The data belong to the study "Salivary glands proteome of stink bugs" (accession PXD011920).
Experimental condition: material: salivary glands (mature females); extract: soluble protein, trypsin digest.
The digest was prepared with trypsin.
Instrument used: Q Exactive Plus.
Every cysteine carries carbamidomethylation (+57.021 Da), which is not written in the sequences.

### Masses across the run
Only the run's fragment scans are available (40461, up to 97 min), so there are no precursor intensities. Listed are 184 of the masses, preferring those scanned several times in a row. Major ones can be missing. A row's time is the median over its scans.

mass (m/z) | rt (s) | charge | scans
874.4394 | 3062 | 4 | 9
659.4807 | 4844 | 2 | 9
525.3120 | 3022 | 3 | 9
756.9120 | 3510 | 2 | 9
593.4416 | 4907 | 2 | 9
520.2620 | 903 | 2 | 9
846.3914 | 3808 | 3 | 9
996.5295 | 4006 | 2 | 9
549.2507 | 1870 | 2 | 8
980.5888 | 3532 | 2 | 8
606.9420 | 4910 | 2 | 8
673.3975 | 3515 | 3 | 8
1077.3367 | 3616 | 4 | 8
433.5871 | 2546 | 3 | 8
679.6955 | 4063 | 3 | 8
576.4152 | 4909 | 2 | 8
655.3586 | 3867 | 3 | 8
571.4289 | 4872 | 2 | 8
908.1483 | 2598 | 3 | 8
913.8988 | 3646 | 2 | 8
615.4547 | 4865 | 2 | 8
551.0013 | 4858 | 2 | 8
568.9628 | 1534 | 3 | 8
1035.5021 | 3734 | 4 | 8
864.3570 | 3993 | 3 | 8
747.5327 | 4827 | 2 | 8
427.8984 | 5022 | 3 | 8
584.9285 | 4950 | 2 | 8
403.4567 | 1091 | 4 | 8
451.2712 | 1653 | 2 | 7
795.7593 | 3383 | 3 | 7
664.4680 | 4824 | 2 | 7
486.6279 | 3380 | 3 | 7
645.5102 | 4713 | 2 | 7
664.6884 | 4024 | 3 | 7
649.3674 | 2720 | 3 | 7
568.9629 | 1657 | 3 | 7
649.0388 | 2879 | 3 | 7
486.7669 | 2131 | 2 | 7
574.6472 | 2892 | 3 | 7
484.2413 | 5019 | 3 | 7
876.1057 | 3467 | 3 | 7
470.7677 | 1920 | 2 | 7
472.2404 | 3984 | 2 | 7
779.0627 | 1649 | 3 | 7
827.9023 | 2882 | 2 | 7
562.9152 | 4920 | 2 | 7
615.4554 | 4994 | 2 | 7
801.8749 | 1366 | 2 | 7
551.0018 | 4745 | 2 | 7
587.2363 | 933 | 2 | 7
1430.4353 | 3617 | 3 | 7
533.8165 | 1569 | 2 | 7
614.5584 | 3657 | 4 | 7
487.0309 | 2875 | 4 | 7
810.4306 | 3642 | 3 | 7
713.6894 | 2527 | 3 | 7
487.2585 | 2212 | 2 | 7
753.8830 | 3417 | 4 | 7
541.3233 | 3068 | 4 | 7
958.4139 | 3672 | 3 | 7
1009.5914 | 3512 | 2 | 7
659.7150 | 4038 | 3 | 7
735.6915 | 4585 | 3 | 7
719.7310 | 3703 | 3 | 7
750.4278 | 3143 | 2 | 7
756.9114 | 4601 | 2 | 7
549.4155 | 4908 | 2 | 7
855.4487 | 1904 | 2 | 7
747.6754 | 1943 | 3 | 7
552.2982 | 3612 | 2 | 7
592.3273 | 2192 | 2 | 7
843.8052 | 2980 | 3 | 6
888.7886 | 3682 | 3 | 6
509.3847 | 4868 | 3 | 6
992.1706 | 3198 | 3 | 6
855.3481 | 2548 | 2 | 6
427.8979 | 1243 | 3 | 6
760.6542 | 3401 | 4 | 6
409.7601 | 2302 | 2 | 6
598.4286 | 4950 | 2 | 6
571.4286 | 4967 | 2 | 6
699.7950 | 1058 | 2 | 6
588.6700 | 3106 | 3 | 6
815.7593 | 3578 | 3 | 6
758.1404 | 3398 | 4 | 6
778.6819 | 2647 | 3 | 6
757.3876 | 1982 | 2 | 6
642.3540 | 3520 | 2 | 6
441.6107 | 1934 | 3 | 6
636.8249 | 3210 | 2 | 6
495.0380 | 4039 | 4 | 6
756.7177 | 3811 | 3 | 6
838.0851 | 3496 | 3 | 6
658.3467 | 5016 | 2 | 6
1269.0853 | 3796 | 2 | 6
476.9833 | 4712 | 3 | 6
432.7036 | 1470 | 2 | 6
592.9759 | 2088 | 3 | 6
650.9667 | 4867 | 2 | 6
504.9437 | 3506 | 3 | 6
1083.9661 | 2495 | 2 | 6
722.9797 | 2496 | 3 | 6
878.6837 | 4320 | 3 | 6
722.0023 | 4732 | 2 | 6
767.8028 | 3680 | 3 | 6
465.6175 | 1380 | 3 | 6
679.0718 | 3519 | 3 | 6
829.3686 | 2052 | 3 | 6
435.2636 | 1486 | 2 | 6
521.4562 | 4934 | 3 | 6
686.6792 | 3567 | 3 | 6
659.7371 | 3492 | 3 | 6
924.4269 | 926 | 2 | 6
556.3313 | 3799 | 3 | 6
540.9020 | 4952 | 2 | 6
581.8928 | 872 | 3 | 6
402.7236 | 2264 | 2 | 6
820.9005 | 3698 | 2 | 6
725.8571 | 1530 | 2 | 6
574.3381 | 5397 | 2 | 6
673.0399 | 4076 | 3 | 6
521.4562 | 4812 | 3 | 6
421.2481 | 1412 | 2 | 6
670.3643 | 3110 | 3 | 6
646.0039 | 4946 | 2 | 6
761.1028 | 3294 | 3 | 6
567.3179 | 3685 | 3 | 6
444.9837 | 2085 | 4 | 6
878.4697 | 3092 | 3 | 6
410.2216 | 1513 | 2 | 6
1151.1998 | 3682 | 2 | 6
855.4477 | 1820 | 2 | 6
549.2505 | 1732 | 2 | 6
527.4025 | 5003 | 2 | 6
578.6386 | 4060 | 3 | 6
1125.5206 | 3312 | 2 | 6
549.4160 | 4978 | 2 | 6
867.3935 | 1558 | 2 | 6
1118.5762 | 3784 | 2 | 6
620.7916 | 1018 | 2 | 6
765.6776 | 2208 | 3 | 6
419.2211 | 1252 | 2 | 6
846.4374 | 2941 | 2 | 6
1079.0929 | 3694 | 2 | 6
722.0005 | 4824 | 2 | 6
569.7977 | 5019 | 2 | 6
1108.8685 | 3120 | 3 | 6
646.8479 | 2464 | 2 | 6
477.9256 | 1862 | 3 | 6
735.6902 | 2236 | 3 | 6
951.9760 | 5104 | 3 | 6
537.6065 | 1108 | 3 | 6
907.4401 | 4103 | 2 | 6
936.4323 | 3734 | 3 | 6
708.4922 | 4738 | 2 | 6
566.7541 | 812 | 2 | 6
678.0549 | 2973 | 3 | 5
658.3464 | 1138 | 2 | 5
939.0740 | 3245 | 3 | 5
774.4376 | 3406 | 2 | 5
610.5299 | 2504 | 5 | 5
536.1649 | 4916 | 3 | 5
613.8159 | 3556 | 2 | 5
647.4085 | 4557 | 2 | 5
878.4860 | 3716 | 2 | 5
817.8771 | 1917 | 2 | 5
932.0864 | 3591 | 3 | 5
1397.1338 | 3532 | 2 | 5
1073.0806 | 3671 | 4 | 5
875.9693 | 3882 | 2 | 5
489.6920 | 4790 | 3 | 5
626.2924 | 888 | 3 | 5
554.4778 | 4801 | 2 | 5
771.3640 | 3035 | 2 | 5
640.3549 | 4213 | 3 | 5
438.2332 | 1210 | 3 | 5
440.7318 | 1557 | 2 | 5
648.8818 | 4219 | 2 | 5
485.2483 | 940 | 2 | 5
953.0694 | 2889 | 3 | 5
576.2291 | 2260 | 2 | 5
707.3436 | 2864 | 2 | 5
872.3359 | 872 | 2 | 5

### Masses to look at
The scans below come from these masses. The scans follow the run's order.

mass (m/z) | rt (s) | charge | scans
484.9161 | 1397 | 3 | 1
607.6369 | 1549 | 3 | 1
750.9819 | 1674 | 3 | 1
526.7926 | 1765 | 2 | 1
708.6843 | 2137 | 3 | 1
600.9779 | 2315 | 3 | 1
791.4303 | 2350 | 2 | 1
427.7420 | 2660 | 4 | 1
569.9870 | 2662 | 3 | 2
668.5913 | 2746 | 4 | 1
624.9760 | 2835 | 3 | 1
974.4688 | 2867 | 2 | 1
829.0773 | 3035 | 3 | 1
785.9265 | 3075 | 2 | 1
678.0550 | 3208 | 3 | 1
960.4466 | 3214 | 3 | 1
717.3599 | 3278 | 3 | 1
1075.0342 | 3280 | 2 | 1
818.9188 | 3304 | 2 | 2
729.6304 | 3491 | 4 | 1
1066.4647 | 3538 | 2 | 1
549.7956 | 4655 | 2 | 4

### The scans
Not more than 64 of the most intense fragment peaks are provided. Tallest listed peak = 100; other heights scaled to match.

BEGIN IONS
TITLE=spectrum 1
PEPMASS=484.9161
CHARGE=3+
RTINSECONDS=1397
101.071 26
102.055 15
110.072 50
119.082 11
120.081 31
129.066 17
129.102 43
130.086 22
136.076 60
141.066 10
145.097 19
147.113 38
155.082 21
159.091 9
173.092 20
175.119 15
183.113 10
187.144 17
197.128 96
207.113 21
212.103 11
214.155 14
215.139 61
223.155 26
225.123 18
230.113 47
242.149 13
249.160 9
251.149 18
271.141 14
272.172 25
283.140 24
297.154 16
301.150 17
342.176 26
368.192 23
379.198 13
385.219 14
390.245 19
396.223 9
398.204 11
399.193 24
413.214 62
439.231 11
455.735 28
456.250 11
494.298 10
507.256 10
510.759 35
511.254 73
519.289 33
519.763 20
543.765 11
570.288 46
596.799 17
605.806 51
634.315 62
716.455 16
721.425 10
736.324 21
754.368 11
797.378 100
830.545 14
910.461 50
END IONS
Suggested sequence: ELATQIYDESRK 99%
Annotated peaks: 797.378 y6+; 511.254 y8-NH3++; 634.315 y5+; 215.139 a2+; 136.076 Imm-Y; 605.806 y10++; 910.461 y7+; 230.113 int(TQ); 570.288 y9++; 129.102 y1-H2O+; 147.113 y1+; 510.759 y8-H2O++; 519.289 y4+; 455.735 y7++; 101.071 Imm-Q; 399.193 y6++; 283.140 int(ATQ-H2O); 130.086 y1-NH3+; 155.082 int(AT-H2O); 173.092 int(AT); 519.763 y8++; 145.097 int(AT-CO); 390.245 y3+; 225.123 b2-H2O+; 596.799 y10-H2O++; 301.150 int(ATQ); 102.055 a1+; 214.155 int(QI-CO); 242.149 int(QI); 212.103 int(TQ-H2O)

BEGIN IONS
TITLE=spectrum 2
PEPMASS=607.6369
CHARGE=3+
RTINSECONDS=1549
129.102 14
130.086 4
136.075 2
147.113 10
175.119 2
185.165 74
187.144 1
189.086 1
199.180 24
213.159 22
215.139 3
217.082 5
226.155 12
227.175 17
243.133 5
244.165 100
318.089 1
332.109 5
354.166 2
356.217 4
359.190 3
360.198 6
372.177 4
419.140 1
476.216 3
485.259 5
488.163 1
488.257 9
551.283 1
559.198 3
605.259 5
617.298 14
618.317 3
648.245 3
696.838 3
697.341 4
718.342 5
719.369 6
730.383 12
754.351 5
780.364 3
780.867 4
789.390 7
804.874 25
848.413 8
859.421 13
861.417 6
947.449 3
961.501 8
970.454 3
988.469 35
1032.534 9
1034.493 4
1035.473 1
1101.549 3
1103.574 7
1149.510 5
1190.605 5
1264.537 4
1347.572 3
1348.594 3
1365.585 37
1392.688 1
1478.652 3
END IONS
Suggested sequence: VITDDSSAALETMKDPK 99%
Annotated peaks: 244.165 y2+; 185.165 a2+; 804.874 y15++; 213.159 b2+; 129.102 y1-H2O+; 226.155 y2-H2O+; 147.113 y1+; 1032.534 y9+; 961.501 y8+; 848.413 y7+; 1103.574 y10+; 719.369 y6+; 861.417 y16++; 332.109 int(TDD); 754.351 y14++; 217.082 int(TD); 243.133 int(LE); 1190.605 y11+; 130.086 y1-NH3+; 780.867 b15-NH3++; 697.341 y13++ iso1; 215.139 int(IT); 696.838 y13++; 780.364 b15-H2O++; 476.216 int(TMKD); 359.190 y3+; 419.140 int(TDDS); 189.086 int(TD-CO); 187.144 int(IT-CO)
Probably co-isolated: LLEELEQGQR, 2+, precursor 607.82. Ions: 175.119 y1+; 227.175 b2+; 356.217 b3+; 360.198 y3+; 485.259 b4+; 488.257 y4+; 617.298 y5+; 730.383 y6+; 859.421 y7+; 988.469 y8+; 1101.549 y9+

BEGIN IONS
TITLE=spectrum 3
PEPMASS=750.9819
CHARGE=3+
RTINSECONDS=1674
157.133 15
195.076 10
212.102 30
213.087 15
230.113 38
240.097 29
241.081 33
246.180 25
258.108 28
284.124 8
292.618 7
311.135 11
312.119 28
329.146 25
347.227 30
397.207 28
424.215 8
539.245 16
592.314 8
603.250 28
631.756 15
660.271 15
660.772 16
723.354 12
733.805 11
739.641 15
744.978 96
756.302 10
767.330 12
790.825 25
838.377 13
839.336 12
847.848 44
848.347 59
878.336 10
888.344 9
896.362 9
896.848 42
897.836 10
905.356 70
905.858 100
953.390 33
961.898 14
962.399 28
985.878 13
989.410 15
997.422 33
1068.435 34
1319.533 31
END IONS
Suggested sequence: QEAIDNNFGGHDDDMNMTVK 99%
Annotated peaks: 905.858 y16++ iso1; 744.978 precursor-H2O+++; 905.356 y16++; 848.347 y15++ iso1; 847.848 y15++; 896.848 y16-NH3++; 230.113 a2+; 1068.435 y9+; 997.422 y18++; 241.081 b2-NH3+; 953.390 y8+; 1319.533 y12+; 347.227 y3+; 240.097 b2-H2O+; 962.399 y17++ iso1; 603.250 y10++; 312.119 b3-NH3+; 258.108 b2+; 246.180 y2+; 329.146 b3+; 790.825 y14++; 539.245 b5-H2O+; 660.772 y12++ iso1; 660.271 y12++; 631.756 y11++; 961.898 y17++; 838.377 y7+; 839.336 y15-NH3++; 723.354 y6+; 767.330 b7-H2O+; 311.135 b3-H2O+; 733.805 y13++; 878.336 b16-H2O++; 896.362 y16-H2O++; 592.314 y5+; 424.215 b4-H2O+

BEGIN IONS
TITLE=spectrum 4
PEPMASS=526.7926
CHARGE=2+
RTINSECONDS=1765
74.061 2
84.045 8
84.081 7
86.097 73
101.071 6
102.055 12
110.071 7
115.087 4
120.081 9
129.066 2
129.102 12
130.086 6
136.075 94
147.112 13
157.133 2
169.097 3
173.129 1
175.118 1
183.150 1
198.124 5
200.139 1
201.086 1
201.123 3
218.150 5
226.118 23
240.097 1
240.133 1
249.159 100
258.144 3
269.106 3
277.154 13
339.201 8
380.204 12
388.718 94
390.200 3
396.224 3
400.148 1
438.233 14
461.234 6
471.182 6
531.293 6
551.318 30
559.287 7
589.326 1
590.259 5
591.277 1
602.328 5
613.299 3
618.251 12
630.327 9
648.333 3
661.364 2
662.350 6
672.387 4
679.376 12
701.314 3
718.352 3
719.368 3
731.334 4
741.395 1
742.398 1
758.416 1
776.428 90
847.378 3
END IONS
Suggested sequence: YLPQLGYAK 95%
Annotated peaks: 249.159 a2+; 136.075 Imm-Y; 388.718 y7++; 776.428 y7+; 86.097 Imm-L/I; 551.318 y5+; 226.118 int(PQ); 438.233 y4+; 277.154 b2+; 147.112 y1+; 679.376 y6+; 129.102 y1-H2O+; 380.204 y7-NH3++; 630.327 int(PQLGYA); 339.201 int(LPQ); 84.045 Imm-Q-NH3; 84.081 Imm-K-NH3; 559.287 int(PQLGY); 130.086 y1-NH3+; 662.350 y6-NH3+; 101.071 Imm-Q; 198.124 int(PQ-CO); 218.150 y2+; 396.224 int(PQLG); 201.123 y2-NH3+; 200.139 y2-H2O+
Probably co-isolated: HMMAFIEQEANEK, 3+, precursor 526.57. Ions: 269.106 b2+; 390.200 y3+; 400.148 b3+; 461.234 y4+; 471.182 b4+; 618.251 b5+; 731.334 b6+; 847.378 y7+

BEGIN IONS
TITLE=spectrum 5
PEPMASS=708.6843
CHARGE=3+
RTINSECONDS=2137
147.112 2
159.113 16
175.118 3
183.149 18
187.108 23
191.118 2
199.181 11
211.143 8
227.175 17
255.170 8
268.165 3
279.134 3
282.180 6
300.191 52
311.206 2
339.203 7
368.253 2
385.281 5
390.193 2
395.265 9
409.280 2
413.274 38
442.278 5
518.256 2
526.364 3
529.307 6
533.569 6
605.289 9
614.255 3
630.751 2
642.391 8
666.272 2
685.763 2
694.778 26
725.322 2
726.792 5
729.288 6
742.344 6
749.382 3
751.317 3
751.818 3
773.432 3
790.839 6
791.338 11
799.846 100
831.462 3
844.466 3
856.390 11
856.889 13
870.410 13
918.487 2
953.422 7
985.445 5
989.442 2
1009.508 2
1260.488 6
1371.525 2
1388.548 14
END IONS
Suggested sequence: SVILIPIGACDDGAHSQNEK 99%
Annotated peaks: 799.846 y15++; 300.191 b3+; 413.274 b4+; 694.778 y13++; 187.108 b2+; 183.149 int(IP-CO); 227.175 int(IL); 159.113 a2+; 1388.548 y13+; 856.889 y16++ iso1; 870.410 y8+; 791.338 y15-NH3++; 199.181 int(IL-CO); 856.390 y16++; 395.265 b4-H2O+; 605.289 y5+; 211.143 int(IP); 339.203 int(PIGA); 282.180 b3-H2O+; 742.344 y6+; 1260.488 y11+; 790.839 y15-H2O++; 985.445 y9+; 385.281 a4+; 268.165 int(PIG); 751.818 y14++ iso1; 751.317 y14++; 526.364 b5+; 390.193 y3+; 147.112 y1+; 1371.525 y13-NH3+; 666.272 y12++; 725.322 y6-NH3+; 518.256 y4+; 685.763 y13-H2O++; 630.751 y11++

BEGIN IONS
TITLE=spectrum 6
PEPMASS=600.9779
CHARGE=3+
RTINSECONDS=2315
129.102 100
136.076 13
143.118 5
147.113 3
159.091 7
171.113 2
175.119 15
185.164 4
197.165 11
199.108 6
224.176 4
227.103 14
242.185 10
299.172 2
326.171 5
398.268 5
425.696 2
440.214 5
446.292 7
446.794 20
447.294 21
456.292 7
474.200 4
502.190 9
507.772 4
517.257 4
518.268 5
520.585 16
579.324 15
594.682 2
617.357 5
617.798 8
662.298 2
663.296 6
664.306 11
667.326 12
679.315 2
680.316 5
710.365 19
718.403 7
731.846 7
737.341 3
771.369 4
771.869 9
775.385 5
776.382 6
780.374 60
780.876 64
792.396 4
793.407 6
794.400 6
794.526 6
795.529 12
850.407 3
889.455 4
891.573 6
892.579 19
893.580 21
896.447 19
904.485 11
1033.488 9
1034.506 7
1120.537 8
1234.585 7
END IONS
Suggested sequence: KIPEVNSHWMGSFIR 99%
Annotated peaks: 780.876 y13++ iso1; 780.374 y13++; 896.447 y7+; 710.365 y6+; 520.585 y13+++; 175.119 y1+; 579.324 y5+; 667.326 y11++; 664.306 int(PEVNSH); 242.185 b2+; 771.869 y13-NH3++; 1033.488 y8+; 1120.537 y9+; 617.798 y10++; 159.091 Imm-W; 1234.585 y10+; 731.846 y12++; 326.171 int(PEV); 440.214 y7-NH3++; 517.257 y8++; 224.176 b2-H2O+; 771.369 y13-H2O++

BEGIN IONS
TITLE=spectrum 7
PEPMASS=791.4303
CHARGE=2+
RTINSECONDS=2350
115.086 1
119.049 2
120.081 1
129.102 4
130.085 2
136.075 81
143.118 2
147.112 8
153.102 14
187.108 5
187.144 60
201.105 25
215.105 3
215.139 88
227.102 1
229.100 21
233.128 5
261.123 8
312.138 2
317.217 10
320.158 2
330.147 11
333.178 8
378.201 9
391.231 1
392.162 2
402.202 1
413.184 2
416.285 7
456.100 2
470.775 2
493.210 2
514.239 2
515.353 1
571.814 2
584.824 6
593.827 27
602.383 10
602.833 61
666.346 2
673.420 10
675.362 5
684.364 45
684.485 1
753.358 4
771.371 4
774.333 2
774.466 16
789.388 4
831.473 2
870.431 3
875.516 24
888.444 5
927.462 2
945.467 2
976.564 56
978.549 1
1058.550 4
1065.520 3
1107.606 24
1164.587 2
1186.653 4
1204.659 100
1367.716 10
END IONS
Suggested sequence: TLYPMTTTASVVGIK 99%
Annotated peaks: 1204.659 y12+; 215.139 b2+; 136.075 Imm-Y; 602.833 y12++; 187.144 a2+; 976.564 y10+; 684.364 y13++; 593.827 y12-H2O++; 201.105 int(PM-CO); 1107.606 y11+; 875.516 y9+; 229.100 int(PM); 774.466 y8+; 330.147 int(PMT); 602.383 y6+; 317.217 y3+; 1367.716 y13+; 673.420 y7+; 378.201 b3+; 147.112 y1+; 261.123 int(YP); 416.285 y4+; 233.128 int(YP-CO); 675.362 y13-H2O++; 187.108 int(SV); 129.102 y1-H2O+; 1186.653 y12-H2O+; 130.085 y1-NH3+; 392.162 int(YPM); 312.138 int(PMT-H2O); 493.210 int(YPMT); 515.353 y5+

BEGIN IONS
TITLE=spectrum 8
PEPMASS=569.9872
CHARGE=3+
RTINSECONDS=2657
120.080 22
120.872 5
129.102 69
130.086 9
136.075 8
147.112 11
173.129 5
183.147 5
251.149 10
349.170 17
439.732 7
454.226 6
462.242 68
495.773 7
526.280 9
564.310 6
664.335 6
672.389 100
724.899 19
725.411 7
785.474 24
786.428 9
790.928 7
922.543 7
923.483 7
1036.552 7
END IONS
Suggested sequence: unknown

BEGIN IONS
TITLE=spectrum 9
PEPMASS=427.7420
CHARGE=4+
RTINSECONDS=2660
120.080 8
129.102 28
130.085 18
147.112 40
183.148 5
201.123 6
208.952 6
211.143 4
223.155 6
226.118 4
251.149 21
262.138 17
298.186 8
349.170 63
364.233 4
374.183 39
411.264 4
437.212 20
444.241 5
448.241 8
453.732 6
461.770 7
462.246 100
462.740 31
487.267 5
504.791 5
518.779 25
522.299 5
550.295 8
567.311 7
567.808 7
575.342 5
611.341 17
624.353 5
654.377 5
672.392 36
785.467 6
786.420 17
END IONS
Suggested sequence: no confident match

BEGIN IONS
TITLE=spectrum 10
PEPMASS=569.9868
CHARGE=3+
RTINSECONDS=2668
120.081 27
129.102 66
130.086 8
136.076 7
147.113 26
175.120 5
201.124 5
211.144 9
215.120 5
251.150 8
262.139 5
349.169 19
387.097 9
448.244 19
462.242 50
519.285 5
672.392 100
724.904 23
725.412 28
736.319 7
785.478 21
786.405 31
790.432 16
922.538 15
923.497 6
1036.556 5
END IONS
Suggested sequence: none found

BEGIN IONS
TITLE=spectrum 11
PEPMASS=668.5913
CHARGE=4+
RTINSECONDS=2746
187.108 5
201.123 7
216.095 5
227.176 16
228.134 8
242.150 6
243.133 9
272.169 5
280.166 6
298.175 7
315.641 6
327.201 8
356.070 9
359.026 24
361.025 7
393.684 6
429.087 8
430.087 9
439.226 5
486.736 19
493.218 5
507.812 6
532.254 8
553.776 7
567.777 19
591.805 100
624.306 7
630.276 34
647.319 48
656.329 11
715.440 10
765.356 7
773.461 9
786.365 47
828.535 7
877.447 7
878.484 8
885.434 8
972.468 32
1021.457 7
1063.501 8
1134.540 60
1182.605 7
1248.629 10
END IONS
Suggested sequence: LPDHVSLDEGALLEPLSVGVHACSR 90%
Annotated peaks: 591.805 y11++; 1134.540 b11+; 647.319 y12-H2O++; 786.365 y7+; 630.276 y5+; 972.468 y9+; 567.777 b11++; 486.736 y9++; 227.176 int(LL); 656.329 y12++; 243.133 int(LE); 1063.501 b10+; 885.434 y8+; 532.254 b10++; 624.306 b12++; 1182.605 y11+; 201.123 int(SL); 877.447 b8+; 298.175 a3+; 315.641 y5++; 393.684 y7++; 242.150 int(GAL); 493.218 y4+; 439.226 b8++; 187.108 int(VS)

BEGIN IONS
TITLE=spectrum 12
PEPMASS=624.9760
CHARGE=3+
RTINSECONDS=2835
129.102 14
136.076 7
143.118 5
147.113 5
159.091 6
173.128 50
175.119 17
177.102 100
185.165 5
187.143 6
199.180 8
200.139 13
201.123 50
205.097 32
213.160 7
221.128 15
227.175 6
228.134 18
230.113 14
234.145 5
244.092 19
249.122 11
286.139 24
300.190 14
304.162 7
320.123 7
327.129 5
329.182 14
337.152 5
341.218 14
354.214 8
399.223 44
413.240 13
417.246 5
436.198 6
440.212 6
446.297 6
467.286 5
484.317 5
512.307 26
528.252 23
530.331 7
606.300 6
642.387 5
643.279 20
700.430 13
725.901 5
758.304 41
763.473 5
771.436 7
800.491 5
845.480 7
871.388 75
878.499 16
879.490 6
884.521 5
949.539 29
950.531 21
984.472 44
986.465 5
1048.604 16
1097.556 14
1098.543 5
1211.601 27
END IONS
Suggested sequence: GFDQTINLILDDSHER 99%
Annotated peaks: 177.102 a2+; 871.388 y7+; 984.472 y8+; 758.304 y6+; 205.097 b2+; 1211.601 y10+; 528.252 y4+; 643.279 y5+; 244.092 int(DQ); 228.134 int(IN); 175.119 y1+; 230.113 int(QT); 1097.556 y9+; 329.182 int(TIN); 341.218 int(INL); 200.139 int(IN-CO); 199.180 int(LI-CO); 320.123 b3+; 304.162 y2+; 606.300 y10++; 227.175 int(LI); 436.198 y7++
Probably co-isolated: SLVADGFLLVSK, 2+, precursor 624.86. Ions: 147.113 y1+; 201.123 b2+; 234.145 y2+; 300.190 b3+; 446.297 y4+; 763.473 y7+; 878.499 y8+; 949.539 y9+; 1048.604 y10+

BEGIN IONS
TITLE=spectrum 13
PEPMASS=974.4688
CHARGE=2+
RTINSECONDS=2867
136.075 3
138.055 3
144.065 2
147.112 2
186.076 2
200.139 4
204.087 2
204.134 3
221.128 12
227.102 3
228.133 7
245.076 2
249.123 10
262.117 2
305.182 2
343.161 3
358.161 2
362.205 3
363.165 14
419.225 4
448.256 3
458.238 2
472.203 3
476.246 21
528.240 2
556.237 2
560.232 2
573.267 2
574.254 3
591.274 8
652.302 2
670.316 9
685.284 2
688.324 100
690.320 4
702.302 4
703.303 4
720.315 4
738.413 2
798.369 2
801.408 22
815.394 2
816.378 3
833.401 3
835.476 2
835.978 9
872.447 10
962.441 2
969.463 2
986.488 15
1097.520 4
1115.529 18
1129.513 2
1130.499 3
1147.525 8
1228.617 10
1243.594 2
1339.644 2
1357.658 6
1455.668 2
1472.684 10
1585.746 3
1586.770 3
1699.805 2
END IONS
Suggested sequence: TFNLDELENALPDGGGTGK 99%
Annotated peaks: 688.324 y8+; 801.408 y9+; 476.246 b4+; 1115.529 y12+; 986.488 y11+; 363.165 b3+; 221.128 a2+; 872.447 y10+; 1472.684 b13+; 1228.617 y13+; 249.123 b2+; 670.316 y8-H2O+; 1147.525 b10+; 591.274 b5+; 228.133 int(NL); 1357.658 b12+; 200.139 int(NL-CO); 720.315 b6+; 419.225 y5+; 702.302 b6-H2O+; 1097.520 y12-H2O+; 833.401 b7+; 343.161 int(NLD); 1130.499 b10-NH3+; 362.205 y4+; 204.134 y2+; 448.256 a4+; 816.378 b7-NH3+; 472.203 int(NLDE); 574.254 b5-NH3+; 305.182 y3+; 262.117 int(FN); 815.394 b7-H2O+; 573.267 b5-H2O+; 969.463 y11-NH3+; 962.441 b8+; 1699.805 y17+; 358.161 int(LDE); 458.238 b4-H2O+; 1129.513 b10-H2O+; 1339.644 b12-H2O+; 147.112 y1+; 245.076 int(DE); 1455.668 b13-NH3+

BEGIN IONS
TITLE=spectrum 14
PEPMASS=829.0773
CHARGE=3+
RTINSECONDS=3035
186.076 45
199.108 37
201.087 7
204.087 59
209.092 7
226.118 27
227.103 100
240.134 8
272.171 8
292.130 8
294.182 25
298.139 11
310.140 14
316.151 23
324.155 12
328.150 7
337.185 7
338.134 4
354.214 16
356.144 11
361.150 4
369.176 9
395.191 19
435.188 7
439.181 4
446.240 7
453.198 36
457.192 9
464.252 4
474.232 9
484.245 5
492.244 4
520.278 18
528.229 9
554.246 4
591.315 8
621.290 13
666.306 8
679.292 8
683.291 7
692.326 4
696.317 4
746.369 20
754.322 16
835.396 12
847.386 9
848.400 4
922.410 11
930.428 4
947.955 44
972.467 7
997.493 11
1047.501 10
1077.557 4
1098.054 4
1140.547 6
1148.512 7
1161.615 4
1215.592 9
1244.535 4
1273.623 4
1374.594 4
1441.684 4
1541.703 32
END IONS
Suggested sequence: SGFSLVPQKPSLFEDDESDLFK 90%
Annotated peaks: 947.955 y16++; 1541.703 y13+; 294.182 y2+; 835.396 y14++; 997.493 y17++; 474.232 b5-H2O+; 292.130 b3+; 591.315 b6+; 492.244 b5+; 361.150 b4-H2O+; 1244.535 y10+; 464.252 b9-NH3++

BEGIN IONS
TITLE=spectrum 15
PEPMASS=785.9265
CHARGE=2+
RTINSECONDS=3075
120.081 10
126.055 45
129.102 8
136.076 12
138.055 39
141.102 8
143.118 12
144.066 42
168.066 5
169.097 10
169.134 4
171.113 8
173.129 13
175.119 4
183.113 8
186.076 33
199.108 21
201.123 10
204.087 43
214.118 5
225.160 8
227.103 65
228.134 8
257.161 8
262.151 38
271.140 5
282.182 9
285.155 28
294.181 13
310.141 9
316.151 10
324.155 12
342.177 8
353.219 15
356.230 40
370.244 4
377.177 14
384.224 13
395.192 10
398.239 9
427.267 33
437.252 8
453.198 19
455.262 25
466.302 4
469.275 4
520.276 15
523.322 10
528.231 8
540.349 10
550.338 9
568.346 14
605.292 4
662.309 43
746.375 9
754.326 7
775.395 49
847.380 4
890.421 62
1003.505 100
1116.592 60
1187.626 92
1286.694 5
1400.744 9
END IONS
Suggested sequence: GLGGVAILDLGLDDSR 99%
Annotated peaks: 1003.505 y9+; 1187.626 y11+; 890.421 y8+; 1116.592 y10+; 775.395 y7+; 662.309 y6+; 356.230 a5+; 262.151 y2+; 427.267 a6+; 285.155 b4+; 455.262 b6+; 377.177 y3+; 568.346 b7+; 384.224 b5+; 143.118 a2+; 540.349 a7+; 550.338 b7-H2O+; 1400.744 y14+; 171.113 b2+; 228.134 b3+; 257.161 a4+; 437.252 b6-H2O+; 214.118 int(GGV); 1286.694 y12+; 605.292 y5+; 175.119 y1+

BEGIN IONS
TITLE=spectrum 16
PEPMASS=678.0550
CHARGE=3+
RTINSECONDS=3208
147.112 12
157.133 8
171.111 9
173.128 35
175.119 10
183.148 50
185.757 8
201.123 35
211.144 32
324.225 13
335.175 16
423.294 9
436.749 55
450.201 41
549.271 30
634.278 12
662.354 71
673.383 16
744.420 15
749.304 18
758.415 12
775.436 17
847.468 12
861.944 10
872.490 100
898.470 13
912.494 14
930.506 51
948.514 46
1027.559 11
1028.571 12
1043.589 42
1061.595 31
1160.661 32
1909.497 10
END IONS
Suggested sequence: EVLSPHLATLVPILVN(deam)GMK 99%
Annotated peaks: 872.490 y8+; 662.354 y6+; 436.749 y8++; 930.506 b9-H2O+; 183.148 int(PI-CO); 948.514 b9+; 1043.589 b10-H2O+; 450.201 y4+; 201.123 a2+; 1160.661 b11+; 211.144 int(PI); 1061.595 b10+; 549.271 y5+; 775.436 y7+; 335.175 y3+; 324.225 int(PIL); 758.415 b7-H2O+; 847.468 b8+; 147.112 y1+; 423.294 int(LVPI)

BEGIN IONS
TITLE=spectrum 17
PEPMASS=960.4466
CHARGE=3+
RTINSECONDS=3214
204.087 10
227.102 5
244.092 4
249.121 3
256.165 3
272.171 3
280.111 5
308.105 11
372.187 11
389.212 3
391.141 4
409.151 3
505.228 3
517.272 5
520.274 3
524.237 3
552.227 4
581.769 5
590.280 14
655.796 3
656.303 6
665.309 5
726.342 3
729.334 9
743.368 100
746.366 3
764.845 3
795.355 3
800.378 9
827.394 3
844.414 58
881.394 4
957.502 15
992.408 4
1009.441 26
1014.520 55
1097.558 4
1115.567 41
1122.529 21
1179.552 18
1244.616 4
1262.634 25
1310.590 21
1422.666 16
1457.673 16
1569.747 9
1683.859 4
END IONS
Suggested sequence: NWNHITDQIGMFCFTGLTPEQVDR 99%
Annotated peaks: 743.368 y6+; 844.414 y7+; 1014.520 y9+; 1115.567 y10+; 1009.441 b8+; 1262.634 y11+; 1122.529 b9+; 1310.590 b11+; 1179.552 b10+; 1422.666 y12+; 1457.673 b12+; 957.502 y8+; 590.280 b10++; 372.187 y6++; 308.105 int(FC); 1569.747 y13+; 729.334 b12++; 656.303 b11++ iso1; 665.309 b5+; 227.102 int(PE); 581.769 b10-NH3++; 280.111 int(FC-CO); 517.272 y4+; 1097.558 y10-H2O+; 881.394 b7+; 552.227 b4+; 244.092 int(DQ); 391.141 int(CFT-H2O); 1244.616 y11-H2O+; 655.796 b11++; 524.237 a4+; 827.394 y7-NH3+; 409.151 int(CFT); 726.342 y6-NH3+; 505.228 b8++; 249.121 int(FT); 389.212 y3+

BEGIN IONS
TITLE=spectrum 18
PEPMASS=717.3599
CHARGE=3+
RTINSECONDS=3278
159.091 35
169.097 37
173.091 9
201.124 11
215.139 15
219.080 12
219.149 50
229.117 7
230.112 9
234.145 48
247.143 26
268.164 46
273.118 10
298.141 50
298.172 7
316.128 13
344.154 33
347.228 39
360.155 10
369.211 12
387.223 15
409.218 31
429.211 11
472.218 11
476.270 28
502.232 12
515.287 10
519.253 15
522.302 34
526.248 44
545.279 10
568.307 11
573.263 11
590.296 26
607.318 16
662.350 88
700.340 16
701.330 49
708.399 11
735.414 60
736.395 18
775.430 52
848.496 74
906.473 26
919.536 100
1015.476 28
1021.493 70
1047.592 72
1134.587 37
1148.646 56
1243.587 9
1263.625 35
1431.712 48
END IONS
Suggested sequence: FVTGNAQPAEIDMLWELSK picked at isotope +1 99%
Annotated peaks: 662.350 y5+; 1021.493 y8+; 775.430 y6+; 219.149 a2+; 298.141 int(PAE); 701.330 b7-NH3+; 234.145 y2+; 1431.712 y12+; 526.248 int(PAEID); 347.228 y3+; 169.097 int(PA); 1134.587 y9+; 1263.625 y10+; 159.091 Imm-W; 344.154 int(TGNA); 476.270 y4+; 1015.476 b10+; 247.143 b2+; 590.296 b6+; 906.473 y7+; 700.340 b7-H2O+; 519.253 b5+; 316.128 int(WE); 502.232 b5-NH3+; 429.211 int(LWE); 201.124 int(VT); 573.263 b6-NH3+; 360.155 int(IDM); 273.118 int(TGN); 1243.587 b12+; 229.117 int(ID)

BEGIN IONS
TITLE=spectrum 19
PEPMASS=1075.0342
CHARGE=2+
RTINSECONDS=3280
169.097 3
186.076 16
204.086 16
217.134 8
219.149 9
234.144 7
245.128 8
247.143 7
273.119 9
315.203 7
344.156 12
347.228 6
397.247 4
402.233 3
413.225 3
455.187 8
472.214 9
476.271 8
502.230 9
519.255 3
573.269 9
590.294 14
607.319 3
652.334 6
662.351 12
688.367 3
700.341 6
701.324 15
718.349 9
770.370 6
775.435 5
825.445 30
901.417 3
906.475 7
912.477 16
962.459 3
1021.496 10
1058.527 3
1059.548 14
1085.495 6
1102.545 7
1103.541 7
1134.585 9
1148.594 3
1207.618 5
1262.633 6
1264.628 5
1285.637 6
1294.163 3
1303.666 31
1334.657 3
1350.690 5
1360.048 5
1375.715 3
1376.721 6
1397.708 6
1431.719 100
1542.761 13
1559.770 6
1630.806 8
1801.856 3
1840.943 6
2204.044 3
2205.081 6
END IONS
Suggested sequence: FVTGNAQPAEIDMLWELSK 99%
Annotated peaks: 1431.719 y12+; 701.324 b7-NH3+; 590.294 b6+; 1542.761 y13-NH3+; 662.351 y5+; 344.156 int(TGNA); 1021.496 y8+; 502.230 b5-NH3+; 273.119 int(TGN); 718.349 b7+; 1134.585 y9+; 573.269 b6-NH3+; 219.149 a2+; 476.271 y4+; 1630.806 y14+; 234.144 y2+; 247.143 b2+; 906.475 y7+; 1559.770 y13+; 347.228 y3+; 700.341 b7-H2O+; 775.435 y6+; 169.097 int(PA); 1801.856 y16+; 519.255 b5+; 1334.657 y11+

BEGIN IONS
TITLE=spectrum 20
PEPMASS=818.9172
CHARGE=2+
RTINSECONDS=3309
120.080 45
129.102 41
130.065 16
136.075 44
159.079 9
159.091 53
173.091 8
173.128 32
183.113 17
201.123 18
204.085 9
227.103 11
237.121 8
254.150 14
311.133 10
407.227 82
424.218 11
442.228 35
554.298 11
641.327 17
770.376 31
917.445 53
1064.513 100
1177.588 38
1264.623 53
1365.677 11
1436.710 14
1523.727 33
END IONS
Suggested sequence: ISATSIFFESFPYK 99%
Annotated peaks: 1064.513 y8+; 407.227 y3+; 917.445 y7+; 1264.623 y10+; 120.080 Imm-F; 136.075 Imm-Y; 129.102 y1-H2O+; 1177.588 y9+; 442.228 b5-H2O+; 1523.727 y13+; 173.128 a2+; 770.376 y6+; 201.123 b2+; 641.327 y5+; 183.113 b2-H2O+; 254.150 b3-H2O+; 1436.710 y12+; 1365.677 y11+; 554.298 y4+; 173.091 int(AT)

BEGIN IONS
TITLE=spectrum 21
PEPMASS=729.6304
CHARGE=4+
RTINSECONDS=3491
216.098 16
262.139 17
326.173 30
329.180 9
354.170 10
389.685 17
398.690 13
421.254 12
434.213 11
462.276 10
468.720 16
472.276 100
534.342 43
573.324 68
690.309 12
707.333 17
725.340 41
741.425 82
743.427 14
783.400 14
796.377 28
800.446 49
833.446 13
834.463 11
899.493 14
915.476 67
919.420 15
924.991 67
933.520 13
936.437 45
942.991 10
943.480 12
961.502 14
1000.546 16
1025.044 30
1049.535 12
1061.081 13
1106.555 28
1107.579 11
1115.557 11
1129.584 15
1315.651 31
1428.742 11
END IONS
Suggested sequence: QHGMLSAAASLGLIHLWDVDGGLTPIDK 99%
Annotated peaks: 472.276 y4+; 573.324 y5+; 924.991 y17++; 915.476 y9+; 800.446 y8+; 936.437 b10-H2O+; 725.340 b7+; 1315.651 y12+; 326.173 int(PID); 1025.044 y19++; 796.377 b8+; 389.685 b8-H2O++; 262.139 y2+; 707.333 b7-H2O+; 468.720 b10-H2O++; 1129.584 y11+; 743.427 y7+; 783.400 y14++; 398.690 b8++; 421.254 int(GLIH); 1115.557 b22++; 1428.742 y13+; 434.213 b9++; 354.170 b7-H2O++; 329.180 int(ASLG)

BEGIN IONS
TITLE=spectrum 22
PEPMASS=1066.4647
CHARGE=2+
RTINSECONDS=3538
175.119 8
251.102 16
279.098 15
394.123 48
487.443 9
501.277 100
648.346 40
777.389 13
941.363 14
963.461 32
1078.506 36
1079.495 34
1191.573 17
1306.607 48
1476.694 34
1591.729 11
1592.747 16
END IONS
Suggested sequence: DYDFDGLDLDWEFPTQR 99%
Annotated peaks: 501.277 y4+; 1306.607 y10+; 394.123 b3+; 648.346 y5+; 1078.506 y8+; 1476.694 y12+; 963.461 y7+; 1191.573 y9+; 251.102 a2+; 279.098 b2+; 941.363 b8+; 777.389 y6+; 1591.729 y13+; 175.119 y1+

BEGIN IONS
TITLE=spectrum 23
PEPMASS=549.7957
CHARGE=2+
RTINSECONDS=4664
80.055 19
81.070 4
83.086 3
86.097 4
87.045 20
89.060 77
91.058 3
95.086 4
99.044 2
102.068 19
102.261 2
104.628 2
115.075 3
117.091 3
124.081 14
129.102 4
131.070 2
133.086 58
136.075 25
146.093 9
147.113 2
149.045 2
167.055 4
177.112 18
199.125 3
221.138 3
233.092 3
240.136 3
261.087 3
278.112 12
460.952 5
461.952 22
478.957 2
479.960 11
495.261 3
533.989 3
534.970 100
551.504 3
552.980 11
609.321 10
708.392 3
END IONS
Suggested sequence: unassigned

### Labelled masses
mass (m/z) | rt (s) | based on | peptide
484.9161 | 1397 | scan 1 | ELATQIYDESRK
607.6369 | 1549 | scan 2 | VITDDSSAALETMKDPK
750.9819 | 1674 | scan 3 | QEAIDNNFGGHDDDMNMTVK
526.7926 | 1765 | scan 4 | YLPQLGYAK
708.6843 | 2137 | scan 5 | SVILIPIGACDDGAHSQNEK
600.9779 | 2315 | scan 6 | KIPEVNSHWMGSFIR
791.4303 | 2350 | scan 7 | TLYPMTTTASVVGIK
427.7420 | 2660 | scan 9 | unlabelled
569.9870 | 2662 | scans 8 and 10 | unlabelled
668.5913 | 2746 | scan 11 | LPDHVSLDEGALLEPLSVGVHACSR
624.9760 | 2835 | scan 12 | GFDQTINLILDDSHER
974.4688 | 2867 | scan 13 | TFNLDELENALPDGGGTGK
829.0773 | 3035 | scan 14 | SGFSLVPQKPSLFEDDESDLFK
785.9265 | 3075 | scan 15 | GLGGVAILDLGLDDSR
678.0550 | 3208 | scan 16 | EVLSPHLATLVPILVN(deam)GMK
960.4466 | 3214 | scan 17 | NWNHITDQIGMFCFTGLTPEQVDR
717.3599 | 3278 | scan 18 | FVTGNAQPAEIDMLWELSK picked at isotope +1
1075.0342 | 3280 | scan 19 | FVTGNAQPAEIDMLWELSK
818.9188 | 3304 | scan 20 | ISATSIFFESFPYK
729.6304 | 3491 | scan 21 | QHGMLSAAASLGLIHLWDVDGGLTPIDK
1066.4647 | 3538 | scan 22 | DYDFDGLDLDWEFPTQR
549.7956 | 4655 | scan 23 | unlabelled